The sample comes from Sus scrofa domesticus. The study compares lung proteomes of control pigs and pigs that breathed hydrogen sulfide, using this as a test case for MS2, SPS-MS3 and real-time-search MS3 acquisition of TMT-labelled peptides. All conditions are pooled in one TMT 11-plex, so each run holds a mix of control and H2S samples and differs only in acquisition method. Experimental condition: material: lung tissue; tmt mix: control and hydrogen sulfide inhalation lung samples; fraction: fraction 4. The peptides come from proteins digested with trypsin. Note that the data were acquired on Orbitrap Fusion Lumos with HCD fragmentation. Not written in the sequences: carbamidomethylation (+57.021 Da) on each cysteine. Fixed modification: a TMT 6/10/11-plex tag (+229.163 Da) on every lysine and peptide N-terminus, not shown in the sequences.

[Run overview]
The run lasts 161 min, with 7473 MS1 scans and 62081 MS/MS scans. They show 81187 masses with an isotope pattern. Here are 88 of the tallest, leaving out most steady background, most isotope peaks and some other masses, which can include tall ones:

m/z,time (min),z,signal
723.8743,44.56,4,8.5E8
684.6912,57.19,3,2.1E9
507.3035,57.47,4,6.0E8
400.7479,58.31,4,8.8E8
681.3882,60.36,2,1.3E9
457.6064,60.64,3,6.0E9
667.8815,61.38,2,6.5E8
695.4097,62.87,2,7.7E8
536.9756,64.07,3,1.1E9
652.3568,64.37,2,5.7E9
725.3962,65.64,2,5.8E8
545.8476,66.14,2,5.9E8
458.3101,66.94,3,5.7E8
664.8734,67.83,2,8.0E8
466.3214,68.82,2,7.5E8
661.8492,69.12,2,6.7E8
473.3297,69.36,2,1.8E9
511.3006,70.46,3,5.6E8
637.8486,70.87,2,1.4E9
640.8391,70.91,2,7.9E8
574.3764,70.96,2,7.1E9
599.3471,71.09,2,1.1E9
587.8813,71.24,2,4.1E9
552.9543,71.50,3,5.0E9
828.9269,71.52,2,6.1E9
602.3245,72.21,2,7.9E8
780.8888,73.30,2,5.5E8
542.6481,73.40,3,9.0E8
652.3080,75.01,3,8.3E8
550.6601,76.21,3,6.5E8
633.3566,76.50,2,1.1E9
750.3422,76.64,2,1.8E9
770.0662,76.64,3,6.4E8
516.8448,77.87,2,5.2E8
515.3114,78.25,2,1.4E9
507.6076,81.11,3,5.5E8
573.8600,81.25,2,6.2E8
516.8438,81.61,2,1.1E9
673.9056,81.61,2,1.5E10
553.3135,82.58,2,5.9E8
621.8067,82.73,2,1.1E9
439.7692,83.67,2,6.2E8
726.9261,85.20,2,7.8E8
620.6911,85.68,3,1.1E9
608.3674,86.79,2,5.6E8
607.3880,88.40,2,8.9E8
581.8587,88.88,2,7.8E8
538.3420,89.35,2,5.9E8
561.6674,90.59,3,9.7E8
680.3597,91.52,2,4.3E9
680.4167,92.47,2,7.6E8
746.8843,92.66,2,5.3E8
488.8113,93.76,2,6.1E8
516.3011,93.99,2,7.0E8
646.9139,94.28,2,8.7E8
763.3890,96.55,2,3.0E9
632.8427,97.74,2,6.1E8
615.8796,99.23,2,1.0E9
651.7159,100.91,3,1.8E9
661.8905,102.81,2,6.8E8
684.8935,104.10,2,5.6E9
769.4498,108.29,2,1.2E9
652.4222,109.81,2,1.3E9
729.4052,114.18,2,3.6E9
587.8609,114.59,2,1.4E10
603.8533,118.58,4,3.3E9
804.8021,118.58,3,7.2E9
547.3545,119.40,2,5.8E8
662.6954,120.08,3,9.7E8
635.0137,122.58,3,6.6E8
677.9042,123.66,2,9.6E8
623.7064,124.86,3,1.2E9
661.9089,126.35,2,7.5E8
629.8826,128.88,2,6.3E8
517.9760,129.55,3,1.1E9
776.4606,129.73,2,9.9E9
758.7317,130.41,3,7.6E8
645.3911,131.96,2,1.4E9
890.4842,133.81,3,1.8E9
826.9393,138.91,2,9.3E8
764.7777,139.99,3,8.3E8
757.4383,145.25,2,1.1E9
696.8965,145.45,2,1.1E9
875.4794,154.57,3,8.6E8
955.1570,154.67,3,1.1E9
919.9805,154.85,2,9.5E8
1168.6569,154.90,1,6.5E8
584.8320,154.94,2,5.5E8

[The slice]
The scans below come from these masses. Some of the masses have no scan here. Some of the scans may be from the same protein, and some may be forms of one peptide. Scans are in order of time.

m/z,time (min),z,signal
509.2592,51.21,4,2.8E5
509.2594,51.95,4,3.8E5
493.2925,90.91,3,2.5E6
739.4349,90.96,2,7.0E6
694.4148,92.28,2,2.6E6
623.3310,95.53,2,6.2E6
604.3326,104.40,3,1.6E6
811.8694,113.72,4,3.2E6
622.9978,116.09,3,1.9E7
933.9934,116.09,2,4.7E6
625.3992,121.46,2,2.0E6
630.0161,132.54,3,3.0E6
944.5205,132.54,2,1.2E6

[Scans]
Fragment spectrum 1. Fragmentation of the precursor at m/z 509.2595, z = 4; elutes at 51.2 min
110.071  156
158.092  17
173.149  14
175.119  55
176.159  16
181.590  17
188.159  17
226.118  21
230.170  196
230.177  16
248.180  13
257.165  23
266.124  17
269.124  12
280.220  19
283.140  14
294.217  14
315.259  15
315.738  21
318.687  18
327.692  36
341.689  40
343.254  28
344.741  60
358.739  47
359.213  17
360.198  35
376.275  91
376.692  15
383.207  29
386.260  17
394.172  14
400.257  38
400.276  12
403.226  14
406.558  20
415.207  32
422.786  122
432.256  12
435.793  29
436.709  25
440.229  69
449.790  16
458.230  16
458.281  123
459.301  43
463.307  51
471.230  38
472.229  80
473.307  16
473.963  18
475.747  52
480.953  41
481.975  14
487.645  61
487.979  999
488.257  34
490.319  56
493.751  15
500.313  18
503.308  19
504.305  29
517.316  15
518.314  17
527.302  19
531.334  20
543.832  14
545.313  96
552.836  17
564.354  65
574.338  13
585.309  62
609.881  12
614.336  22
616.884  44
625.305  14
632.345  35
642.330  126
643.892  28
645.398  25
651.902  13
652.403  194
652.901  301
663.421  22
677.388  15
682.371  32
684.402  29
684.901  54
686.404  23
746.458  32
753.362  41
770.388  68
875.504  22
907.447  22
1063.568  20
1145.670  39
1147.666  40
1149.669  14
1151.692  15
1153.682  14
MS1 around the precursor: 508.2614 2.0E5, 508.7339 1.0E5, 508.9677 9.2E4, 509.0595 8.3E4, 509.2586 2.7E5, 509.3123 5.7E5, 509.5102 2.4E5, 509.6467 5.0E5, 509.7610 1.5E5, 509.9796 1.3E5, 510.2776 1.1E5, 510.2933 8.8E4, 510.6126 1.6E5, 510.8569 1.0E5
Possible peptides:
1) LN[+0.9840]SHM[+15.9949]NALHQGPQANR | 99%
Matched peaks:
230.170  tag ion
110.071  H immonium
642.330  y6
458.281  b2
545.313  b3
472.229  b6^2
770.388  y7
585.309  y5
175.119  y1
753.362  y7-NH3
341.689  b4^2
471.230  y4-NH3
360.198  y3
488.257  y4
682.371  b4
415.207  b5^2
343.254  b1
907.447  y8
1063.568  b8-CH4SO
527.302  b3-H2O
158.092  y1-NH3
315.259  a1
517.316  a3
283.140  int. QGP
625.305  y6-NH3

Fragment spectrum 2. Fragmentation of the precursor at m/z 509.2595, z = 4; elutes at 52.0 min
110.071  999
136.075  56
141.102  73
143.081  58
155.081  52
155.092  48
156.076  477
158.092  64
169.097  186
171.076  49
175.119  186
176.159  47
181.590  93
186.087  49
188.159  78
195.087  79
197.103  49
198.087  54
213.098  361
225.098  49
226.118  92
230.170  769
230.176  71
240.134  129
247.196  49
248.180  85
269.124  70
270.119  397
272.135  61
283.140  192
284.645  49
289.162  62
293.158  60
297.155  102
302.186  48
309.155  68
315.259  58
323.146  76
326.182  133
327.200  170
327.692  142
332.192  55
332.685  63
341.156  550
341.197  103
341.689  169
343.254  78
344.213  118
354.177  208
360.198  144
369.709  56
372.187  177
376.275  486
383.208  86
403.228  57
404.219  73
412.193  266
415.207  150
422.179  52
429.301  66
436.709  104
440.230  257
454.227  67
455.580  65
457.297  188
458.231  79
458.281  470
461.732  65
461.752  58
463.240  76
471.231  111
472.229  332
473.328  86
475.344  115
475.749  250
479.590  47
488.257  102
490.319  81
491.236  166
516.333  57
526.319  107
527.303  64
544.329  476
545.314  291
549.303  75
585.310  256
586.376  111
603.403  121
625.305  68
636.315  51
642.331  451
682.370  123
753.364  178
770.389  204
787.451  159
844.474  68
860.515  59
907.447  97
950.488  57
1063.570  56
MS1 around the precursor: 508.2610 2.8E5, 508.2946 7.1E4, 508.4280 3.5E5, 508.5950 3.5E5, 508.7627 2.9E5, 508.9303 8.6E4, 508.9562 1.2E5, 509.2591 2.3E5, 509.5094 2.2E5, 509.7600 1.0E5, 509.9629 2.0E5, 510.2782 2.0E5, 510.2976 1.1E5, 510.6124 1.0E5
The same precursor as scan 1. The peaks in common include scan 1's b6^2, y1, y3, y4, y5, y6, y7 and y8.
Possible peptides:
1) LN[+0.9840]SHM[+15.9949]NALHQGPQANR | 95%
Matched peaks:
110.071  H immonium
230.170  tag ion
458.281  b2
642.331  y6
472.229  b6^2
545.314  b3
585.310  y5
354.177  int. GPQA
770.389  y7
283.140  int. QGP
175.119  y1
753.364  y7-NH3
341.689  b4^2
415.207  b5^2
360.198  y3
682.370  b4
471.231  y4-NH3
297.155  int. PQA
488.257  y4
907.447  y8
343.254  b1
323.146  int. HQG
625.305  y6-NH3
454.227  y8^2
527.303  b3-H2O
158.092  y1-NH3
332.685  b4-H2O^2
289.162  y2
272.135  y2-NH3
293.158  y5^2
315.259  a1
950.488  b7-CH4SO
1063.570  b8-CH4SO
284.645  y5-NH3^2

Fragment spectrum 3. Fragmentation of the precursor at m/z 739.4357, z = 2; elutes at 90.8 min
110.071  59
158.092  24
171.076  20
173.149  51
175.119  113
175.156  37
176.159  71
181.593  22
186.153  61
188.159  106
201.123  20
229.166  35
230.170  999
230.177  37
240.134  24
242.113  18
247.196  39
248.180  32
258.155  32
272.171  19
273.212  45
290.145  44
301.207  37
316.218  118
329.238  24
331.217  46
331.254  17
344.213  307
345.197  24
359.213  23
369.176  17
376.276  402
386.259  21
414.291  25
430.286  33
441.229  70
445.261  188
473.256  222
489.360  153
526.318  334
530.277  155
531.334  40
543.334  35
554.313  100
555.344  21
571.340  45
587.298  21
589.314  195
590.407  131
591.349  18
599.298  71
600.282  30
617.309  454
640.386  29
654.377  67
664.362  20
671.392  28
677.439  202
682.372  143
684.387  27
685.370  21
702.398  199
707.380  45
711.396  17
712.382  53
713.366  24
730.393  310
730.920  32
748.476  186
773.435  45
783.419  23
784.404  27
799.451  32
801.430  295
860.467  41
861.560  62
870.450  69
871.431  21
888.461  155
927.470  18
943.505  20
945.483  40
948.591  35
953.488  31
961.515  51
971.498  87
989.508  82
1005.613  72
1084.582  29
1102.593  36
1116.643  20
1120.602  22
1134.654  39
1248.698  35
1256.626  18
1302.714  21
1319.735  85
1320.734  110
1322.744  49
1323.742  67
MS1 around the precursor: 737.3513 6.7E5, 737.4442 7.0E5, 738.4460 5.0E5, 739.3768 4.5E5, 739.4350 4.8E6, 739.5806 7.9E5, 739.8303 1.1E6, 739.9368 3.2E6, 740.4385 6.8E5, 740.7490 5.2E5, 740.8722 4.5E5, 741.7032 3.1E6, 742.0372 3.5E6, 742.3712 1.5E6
Possible peptides:
1) NEGSLASTLK | 99%
Matched peaks:
230.170  tag ion
617.309  b4
376.276  y1
730.393  b5
344.213  b1
801.430  b6
473.256  b2
677.439  y4
702.398  a5
589.314  a4
445.261  a2
748.476  y5
530.277  b3
888.461  b7
489.360  y2
590.407  y3
316.218  a1
971.498  b8-H2O
989.508  b8
1005.613  y8
599.298  b4-H2O
870.450  b7-H2O
861.560  y6
712.382  b5-H2O
961.515  a8
773.435  a6
860.467  a7
1134.654  y9
1102.593  b9
948.591  y7
730.920  p-NH3^2
600.282  b4-NH3
1084.582  b9-H2O
784.404  b6-NH3
713.366  b5-NH3
783.419  b6-H2O
871.431  b7-NH3
1116.643  y9-H2O
201.123  int. SL

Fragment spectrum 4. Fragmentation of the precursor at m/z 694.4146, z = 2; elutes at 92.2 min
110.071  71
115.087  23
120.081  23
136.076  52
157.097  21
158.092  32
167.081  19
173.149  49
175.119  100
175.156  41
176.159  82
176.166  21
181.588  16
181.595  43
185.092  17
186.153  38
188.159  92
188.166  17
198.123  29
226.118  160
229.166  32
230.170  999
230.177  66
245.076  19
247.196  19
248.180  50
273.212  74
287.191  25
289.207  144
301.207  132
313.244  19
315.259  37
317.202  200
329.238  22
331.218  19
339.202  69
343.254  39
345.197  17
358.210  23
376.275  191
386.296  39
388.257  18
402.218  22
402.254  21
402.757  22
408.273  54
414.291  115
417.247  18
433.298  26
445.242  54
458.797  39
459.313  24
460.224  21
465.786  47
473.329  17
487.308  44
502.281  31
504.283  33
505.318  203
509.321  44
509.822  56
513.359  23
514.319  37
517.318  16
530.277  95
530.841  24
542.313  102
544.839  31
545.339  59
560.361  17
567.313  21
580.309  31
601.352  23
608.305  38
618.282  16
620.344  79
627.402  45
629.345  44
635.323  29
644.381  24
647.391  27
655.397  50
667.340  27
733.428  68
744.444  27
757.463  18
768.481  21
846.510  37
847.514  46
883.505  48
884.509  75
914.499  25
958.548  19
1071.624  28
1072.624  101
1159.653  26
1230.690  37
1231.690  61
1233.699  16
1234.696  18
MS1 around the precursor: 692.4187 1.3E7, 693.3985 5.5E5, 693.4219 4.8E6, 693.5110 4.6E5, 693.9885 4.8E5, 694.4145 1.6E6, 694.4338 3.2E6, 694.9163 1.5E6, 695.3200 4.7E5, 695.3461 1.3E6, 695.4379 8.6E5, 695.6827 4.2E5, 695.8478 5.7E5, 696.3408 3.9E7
Possible peptides:
1) SPQLLDEK | 99%
Matched peaks:
230.170  tag ion
505.318  y2
317.202  b1
376.275  y1
289.207  a1
542.313  b3
620.344  y3
339.202  int. PQL
733.428  y4
655.397  b4
883.505  b6
627.402  a4
487.308  y2-H2O
514.319  a3
846.510  y5
1071.624  y7
358.210  y4-H2O^2
567.313  int. PQLLD
768.481  b5

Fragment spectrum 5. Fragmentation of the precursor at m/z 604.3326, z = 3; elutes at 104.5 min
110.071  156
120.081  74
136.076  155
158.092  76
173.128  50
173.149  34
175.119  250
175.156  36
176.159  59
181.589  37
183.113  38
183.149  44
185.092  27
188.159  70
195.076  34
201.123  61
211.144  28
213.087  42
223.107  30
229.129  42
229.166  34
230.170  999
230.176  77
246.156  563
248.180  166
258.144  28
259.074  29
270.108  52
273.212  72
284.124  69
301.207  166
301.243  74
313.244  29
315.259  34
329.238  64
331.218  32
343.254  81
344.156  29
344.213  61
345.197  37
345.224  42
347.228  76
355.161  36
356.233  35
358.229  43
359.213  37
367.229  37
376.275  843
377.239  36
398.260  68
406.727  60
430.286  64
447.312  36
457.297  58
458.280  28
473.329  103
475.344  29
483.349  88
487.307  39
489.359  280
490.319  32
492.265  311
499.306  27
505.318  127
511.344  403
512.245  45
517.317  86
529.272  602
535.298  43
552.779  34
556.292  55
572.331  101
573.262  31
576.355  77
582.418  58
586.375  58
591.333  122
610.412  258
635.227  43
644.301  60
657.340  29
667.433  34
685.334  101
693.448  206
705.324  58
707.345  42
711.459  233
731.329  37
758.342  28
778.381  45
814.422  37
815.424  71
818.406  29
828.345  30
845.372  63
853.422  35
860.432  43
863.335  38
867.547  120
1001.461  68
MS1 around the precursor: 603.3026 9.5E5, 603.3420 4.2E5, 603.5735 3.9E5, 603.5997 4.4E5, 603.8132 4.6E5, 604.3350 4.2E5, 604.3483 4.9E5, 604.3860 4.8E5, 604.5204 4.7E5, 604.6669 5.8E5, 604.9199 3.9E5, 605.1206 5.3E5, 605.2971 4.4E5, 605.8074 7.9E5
Possible peptides:
1) APIVTVGVNSDPADAR | 99%
Matched peaks:
230.170  tag ion
529.272  y5
246.156  y2
511.344  b3
610.412  b4
175.119  y1
711.459  b5
693.448  b5-H2O
301.207  b1
867.547  b7
483.349  a3
158.092  y1-NH3
273.212  a1
284.124  int. DPA
398.260  b2
1001.461  y10
845.372  y8
644.301  y6
582.418  a4
512.245  y5-NH3
229.129  y2-NH3
731.329  y7
355.161  int. PADA
828.345  y8-NH3
344.156  y3-NH3
258.144  int. TVG

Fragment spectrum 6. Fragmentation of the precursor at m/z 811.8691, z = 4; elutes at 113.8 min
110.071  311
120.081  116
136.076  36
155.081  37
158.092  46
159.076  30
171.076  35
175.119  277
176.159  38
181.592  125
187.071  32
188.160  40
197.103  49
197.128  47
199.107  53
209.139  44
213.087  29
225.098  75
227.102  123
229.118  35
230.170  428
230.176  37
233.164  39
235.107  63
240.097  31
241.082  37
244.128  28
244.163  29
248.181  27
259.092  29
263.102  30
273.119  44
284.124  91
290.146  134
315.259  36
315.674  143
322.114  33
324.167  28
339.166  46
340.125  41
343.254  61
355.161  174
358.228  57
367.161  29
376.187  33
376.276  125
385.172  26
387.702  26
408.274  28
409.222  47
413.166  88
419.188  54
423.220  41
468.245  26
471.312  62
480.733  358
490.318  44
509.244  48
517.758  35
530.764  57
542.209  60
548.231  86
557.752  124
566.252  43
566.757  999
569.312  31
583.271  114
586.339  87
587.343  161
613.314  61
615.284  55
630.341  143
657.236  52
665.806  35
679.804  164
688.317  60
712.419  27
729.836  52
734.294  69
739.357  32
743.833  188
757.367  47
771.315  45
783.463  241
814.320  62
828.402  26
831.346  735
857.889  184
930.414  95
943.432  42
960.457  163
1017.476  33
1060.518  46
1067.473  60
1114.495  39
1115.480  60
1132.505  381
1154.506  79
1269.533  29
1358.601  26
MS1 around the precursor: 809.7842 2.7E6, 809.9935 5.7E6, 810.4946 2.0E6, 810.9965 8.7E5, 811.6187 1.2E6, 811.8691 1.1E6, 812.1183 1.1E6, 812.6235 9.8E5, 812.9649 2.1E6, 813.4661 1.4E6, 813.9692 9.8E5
Possible peptides:
1) REDGSADGDPEQIDFIDSHVPGEEEDR via the M+1 peak | 99%
Matched peaks:
566.757  b9^2
831.346  y7
230.170  tag ion
1132.505  b9
480.733  b7^2
110.071  H immonium
175.119  y1
743.833  b12^2
857.889  b14^2
355.161  int. PEQ
679.804  b11^2
960.457  b7
315.674  b3^2
630.341  b3
290.146  y2
557.752  b9-H2O^2
227.102  int. PE
120.081  F immonium
583.271  int. PEQID
930.414  y8
284.124  int. PGE
413.166  int. PGEE
548.231  y4
1154.506  y10
225.098  int. SH
734.294  y6
235.107  int. DF-CO
814.320  y7-NH3
613.314  b3-NH3
542.209  int. PGEEE
1067.473  y9
1115.480  b9-NH3
615.284  b10^2
419.188  y3
199.107  int. PE-CO
657.236  int. PGEEED
197.103  int. SH-CO
509.244  b8^2
757.367  b5-NH3
197.128  int. VP
158.092  y1-NH3
273.119  y2-NH3
943.432  y16^2
340.125  int. DSH
423.220  b6^2
1114.495  b9-H2O
241.082  int. EE-H2O
155.081  int. PG
229.118  int. ID
322.114  int. DSH-H2O
376.187  int. IDF
1017.476  b8
187.071  int. AD
159.076  int. SA
263.102  int. DF
213.087  int. DP
259.092  int. EE
1269.533  y11
324.167  int. SHV
828.402  b6-NH3
387.702  b5^2
1358.601  b11
468.245  int. PEQI

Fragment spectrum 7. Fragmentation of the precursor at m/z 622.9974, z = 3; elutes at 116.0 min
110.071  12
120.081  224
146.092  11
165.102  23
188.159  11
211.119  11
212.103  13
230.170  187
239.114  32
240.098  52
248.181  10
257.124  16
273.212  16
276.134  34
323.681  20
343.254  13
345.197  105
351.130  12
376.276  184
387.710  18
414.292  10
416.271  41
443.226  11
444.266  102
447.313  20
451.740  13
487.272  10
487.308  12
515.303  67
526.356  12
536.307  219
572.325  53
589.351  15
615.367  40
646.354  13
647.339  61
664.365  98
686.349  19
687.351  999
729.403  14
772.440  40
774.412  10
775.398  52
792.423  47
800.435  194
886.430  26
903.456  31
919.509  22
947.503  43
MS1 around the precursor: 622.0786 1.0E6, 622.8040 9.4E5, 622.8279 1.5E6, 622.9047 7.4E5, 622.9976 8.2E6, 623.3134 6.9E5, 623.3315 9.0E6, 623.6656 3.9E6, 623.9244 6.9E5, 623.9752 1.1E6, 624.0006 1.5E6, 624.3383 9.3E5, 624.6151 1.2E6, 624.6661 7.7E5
Possible peptides:
1) DVAGDIFQQQCK | 99%
Matched peaks:
687.351  b5
120.081  F immonium
536.307  y2
800.435  b6
230.170  tag ion
376.276  y1
345.197  b1
444.266  b2
664.365  y3
515.303  b3
647.339  y3-NH3
572.325  b4
775.398  y4-NH3
792.423  y4
947.503  b7
416.271  a2
772.440  a6
276.134  int. FQ
903.456  y5-NH3
919.509  a7
257.124  int. QQ
646.354  y3-H2O
487.308  a3
774.412  y4-H2O

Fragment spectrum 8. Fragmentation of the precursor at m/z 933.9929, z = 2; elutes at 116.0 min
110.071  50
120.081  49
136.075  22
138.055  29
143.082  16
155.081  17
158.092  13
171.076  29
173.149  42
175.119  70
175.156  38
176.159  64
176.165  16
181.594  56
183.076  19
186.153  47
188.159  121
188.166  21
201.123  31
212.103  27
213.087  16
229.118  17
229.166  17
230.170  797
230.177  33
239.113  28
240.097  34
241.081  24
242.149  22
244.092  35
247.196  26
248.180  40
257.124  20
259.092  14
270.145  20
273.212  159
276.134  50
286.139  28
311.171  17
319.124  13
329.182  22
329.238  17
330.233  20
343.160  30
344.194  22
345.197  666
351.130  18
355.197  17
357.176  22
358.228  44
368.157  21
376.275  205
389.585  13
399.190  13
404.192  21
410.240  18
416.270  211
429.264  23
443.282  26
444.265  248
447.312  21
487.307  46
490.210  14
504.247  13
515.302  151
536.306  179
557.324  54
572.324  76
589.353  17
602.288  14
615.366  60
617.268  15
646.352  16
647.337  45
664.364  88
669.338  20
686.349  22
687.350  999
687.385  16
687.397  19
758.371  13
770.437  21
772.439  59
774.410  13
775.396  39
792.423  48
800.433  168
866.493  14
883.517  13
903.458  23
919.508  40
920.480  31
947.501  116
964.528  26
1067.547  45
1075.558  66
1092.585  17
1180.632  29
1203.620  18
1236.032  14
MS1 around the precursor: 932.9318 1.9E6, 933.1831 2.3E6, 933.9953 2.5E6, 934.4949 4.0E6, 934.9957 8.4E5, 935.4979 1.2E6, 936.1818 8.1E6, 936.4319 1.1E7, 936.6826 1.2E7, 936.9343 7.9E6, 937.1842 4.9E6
The same neutral mass as scan 7, in a different charge state and at about the same time. The peaks in common include that scan's b4, b5, b6, b7, y1, y2, y3 and y4.
Possible peptides:
1) DVAGDIFQQQCK | 99%
Matched peaks:
687.350  b5
230.170  tag ion
345.197  b1
444.265  b2
416.270  a2
376.275  y1
536.306  y2
800.433  b6
515.302  b3
947.501  b7
664.364  y3
572.324  b4
1075.558  b8
772.439  a6
276.134  int. FQ
120.081  F immonium
792.423  y4
487.307  a3
647.337  y3-NH3
1067.547  y6
919.508  a7
775.396  y4-NH3
244.092  int. AGD
920.480  y5
201.123  int. DI-CO
343.160  int. VAGD
1180.632  y7
286.139  int. GDI
903.458  y5-NH3
357.176  int. AGDI
404.192  int. FQQ
257.124  int. QQ
669.338  b5-H2O
1203.620  b9
229.118  int. DI
646.352  y3-H2O
504.247  int. DIFQ
774.410  y4-H2O

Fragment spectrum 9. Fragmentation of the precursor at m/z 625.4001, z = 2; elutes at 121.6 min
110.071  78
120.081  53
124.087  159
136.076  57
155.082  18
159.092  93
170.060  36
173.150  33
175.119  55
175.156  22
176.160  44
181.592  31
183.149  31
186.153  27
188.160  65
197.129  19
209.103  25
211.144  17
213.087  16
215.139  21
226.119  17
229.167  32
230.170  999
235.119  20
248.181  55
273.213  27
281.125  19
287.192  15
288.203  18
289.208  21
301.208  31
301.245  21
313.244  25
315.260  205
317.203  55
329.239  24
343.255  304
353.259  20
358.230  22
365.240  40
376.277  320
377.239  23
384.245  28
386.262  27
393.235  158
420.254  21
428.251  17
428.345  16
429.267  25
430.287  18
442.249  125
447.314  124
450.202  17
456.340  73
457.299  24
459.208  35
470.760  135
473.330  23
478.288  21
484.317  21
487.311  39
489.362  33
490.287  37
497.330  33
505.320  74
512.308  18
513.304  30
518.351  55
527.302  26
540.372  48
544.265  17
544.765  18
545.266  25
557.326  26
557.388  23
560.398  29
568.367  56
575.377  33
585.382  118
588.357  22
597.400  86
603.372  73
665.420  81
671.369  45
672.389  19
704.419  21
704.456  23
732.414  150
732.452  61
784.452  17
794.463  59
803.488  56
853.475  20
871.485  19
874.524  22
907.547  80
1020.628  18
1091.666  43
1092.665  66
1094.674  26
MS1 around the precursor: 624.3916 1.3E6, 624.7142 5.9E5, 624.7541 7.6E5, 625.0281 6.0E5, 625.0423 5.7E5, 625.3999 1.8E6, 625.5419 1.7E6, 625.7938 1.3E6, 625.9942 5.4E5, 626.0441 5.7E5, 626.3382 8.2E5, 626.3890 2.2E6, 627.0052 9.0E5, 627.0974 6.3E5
Possible peptides:
1) IIEFAAK | 60%
2) LLEFAAK | 35%
I/L variants: identical fragment masses.
Matched peaks under the best match:
230.170  tag ion
376.277  y1
343.255  b1
315.260  a1
447.314  y2
585.382  b3
665.420  y4
907.547  y6
456.340  b2
732.452  b4
794.463  y5
803.488  b5
518.351  y3
120.081  F immonium
557.388  a3
704.456  a4
874.524  b6
430.287  y2-NH3
428.345  a2
Looks chimeric with: AQQNLSWEEIAK (3+), giving b2 429.267, b3 557.326, y3 560.398, b4 671.369, b5 784.452, b6 871.485

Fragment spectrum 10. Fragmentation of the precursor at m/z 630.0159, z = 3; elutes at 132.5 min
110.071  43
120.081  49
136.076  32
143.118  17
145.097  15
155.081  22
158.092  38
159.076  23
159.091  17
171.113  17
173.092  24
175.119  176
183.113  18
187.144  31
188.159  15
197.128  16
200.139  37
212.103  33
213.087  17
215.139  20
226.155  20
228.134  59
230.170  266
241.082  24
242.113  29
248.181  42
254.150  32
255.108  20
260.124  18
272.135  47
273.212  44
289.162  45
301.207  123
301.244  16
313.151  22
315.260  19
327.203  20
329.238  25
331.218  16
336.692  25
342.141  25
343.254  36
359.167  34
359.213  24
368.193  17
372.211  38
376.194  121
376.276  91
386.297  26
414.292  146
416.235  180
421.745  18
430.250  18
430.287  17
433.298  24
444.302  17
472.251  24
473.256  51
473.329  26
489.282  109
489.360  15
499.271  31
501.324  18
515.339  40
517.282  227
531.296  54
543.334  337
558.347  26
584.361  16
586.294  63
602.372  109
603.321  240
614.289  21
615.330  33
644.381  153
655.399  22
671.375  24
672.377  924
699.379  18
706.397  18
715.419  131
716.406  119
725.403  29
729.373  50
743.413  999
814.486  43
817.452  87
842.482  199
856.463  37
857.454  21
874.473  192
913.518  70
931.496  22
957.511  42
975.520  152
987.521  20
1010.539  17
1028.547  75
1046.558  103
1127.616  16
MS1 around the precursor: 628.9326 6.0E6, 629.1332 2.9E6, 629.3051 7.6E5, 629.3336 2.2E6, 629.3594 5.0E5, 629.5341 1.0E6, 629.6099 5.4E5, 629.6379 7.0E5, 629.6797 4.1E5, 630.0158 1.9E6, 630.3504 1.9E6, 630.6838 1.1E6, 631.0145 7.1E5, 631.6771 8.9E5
Possible peptides:
1) ALEEAVATGTLNLSNR | 99%
Matched peaks:
743.413  b5
672.377  b4
543.334  b3
230.170  tag ion
603.321  y5
842.482  b6
874.473  y8
175.119  y1
644.381  a4
975.520  y9
414.292  b2
715.419  a5
301.207  b1
376.194  y3
716.406  y6
489.282  y4
1046.558  y10
817.452  y7
1028.547  y10-H2O
913.518  b7
586.294  y5-NH3
228.134  int. LN
272.135  y2-NH3
289.162  y2
273.212  a1
814.486  a6
957.511  y9-H2O
515.339  a3
158.092  y1-NH3
856.463  y8-H2O
200.139  int. LN-CO
359.167  y3-NH3
187.144  int. TL-CO
725.403  b5-H2O
242.113  int. TGT-H2O
386.297  a2
173.092  int. AT
472.251  y4-NH3
159.076  int. TG
155.081  int. AT-H2O
857.454  y8-NH3
215.139  int. TL
260.124  int. TGT
699.379  y6-NH3
171.113  int. AV
143.118  int. AV-CO
197.128  int. TL-H2O
1127.616  y11-H2O
145.097  int. AT-CO

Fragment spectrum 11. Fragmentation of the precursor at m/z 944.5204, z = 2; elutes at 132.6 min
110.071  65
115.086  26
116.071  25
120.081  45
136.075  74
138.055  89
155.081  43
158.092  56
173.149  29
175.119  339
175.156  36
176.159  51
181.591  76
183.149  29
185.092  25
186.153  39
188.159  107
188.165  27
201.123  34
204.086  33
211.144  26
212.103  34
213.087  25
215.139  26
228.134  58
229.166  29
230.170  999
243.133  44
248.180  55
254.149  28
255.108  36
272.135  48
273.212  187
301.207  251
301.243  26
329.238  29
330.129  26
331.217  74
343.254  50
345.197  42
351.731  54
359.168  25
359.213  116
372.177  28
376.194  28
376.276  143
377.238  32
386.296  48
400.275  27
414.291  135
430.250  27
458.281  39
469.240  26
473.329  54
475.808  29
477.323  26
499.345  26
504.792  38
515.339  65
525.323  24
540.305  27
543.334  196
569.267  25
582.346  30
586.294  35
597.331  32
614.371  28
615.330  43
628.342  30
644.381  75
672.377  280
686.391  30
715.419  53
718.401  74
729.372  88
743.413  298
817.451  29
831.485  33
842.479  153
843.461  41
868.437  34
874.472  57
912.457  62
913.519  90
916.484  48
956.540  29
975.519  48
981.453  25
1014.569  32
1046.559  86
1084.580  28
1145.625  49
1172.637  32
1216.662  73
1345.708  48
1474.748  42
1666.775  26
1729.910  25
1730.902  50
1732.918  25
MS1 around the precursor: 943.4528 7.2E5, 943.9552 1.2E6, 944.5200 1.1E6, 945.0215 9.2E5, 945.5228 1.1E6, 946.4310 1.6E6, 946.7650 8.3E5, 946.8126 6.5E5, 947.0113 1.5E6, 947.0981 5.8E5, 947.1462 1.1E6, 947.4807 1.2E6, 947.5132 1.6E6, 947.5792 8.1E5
The same neutral mass as scan 10, in a different charge state and at about the same time. The peaks in common include that scan's b6, b7, y1, y3, y7, y8, y9 and y10.
Possible peptides:
1) ALEEAVATGTLNLSNR | 99%
Matched peaks:
230.170  tag ion
175.119  y1
743.413  b5
672.377  b4
301.207  b1
543.334  b3
273.212  a1
842.479  b6
414.291  b2
913.519  b7
1046.559  y10
644.381  a4
1216.662  y12
515.339  a3
228.134  int. LN
874.472  y8
158.092  y1-NH3
715.419  a5
1145.625  y11
1345.708  y13
386.296  a2
975.519  y9
272.135  y2-NH3
243.133  int. LE
1474.748  y14
586.294  y5-NH3
201.123  int. LS
1172.637  b10
1014.569  b8
817.451  y7
372.177  int. LEE
376.194  y3
215.139  int. TL
330.129  int. EEA
359.168  y3-NH3
525.323  b3-H2O

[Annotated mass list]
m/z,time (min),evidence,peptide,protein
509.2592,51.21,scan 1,LN[+0.9840]SHM[+15.9949]NALHQGPQANR,G6PD
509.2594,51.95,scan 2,LN[+0.9840]SHM[+15.9949]NALHQGPQANR,G6PD
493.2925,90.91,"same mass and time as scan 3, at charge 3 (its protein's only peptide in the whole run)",NEGSLASTLK,VMA21 (rests on one peptide)
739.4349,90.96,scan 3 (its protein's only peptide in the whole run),NEGSLASTLK,VMA21 (rests on one peptide)
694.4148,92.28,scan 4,SPQLLDEK,LRCH4
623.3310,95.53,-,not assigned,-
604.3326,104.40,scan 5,APIVTVGVNSDPADAR,Non-SMC condensin I complex subunit G (A0A8D1T2Q6)
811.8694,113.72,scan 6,REDGSADGDPEQIDFIDSHVPGEEEDR via the M+1 peak,LRCH4
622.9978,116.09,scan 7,DVAGDIFQQQCK,G6PD
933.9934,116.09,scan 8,DVAGDIFQQQCK,G6PD
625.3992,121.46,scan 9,IIEFAAK (I or L uncertain),Non-SMC condensin I complex subunit G (A0A8D1T2Q6)
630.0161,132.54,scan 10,ALEEAVATGTLNLSNR,LRCH4
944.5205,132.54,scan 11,ALEEAVATGTLNLSNR,LRCH4

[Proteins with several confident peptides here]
- Scans 1, 2, 7 and 8: 2 peptides of Glucose-6-phosphate 1-dehydrogenase (G6PD, A0A0B8RVW4). These scans cover residues 121-136 and 375-386 of its 515 residues.
- Scans 4, 6, 10 and 11: 3 peptides of Leucine-rich repeat and calponin homology domain-containing protein 4 (LRCH4, A0A4X1UE50). These scans cover residues 37-52, 343-369 and 651-658 of its 803 residues.
- Scans 5 and 9: 2 peptides of Non-SMC condensin I complex subunit G (A0A8D1T2Q6). These scans cover residues 147-153 and 550-565 of its 1067 residues.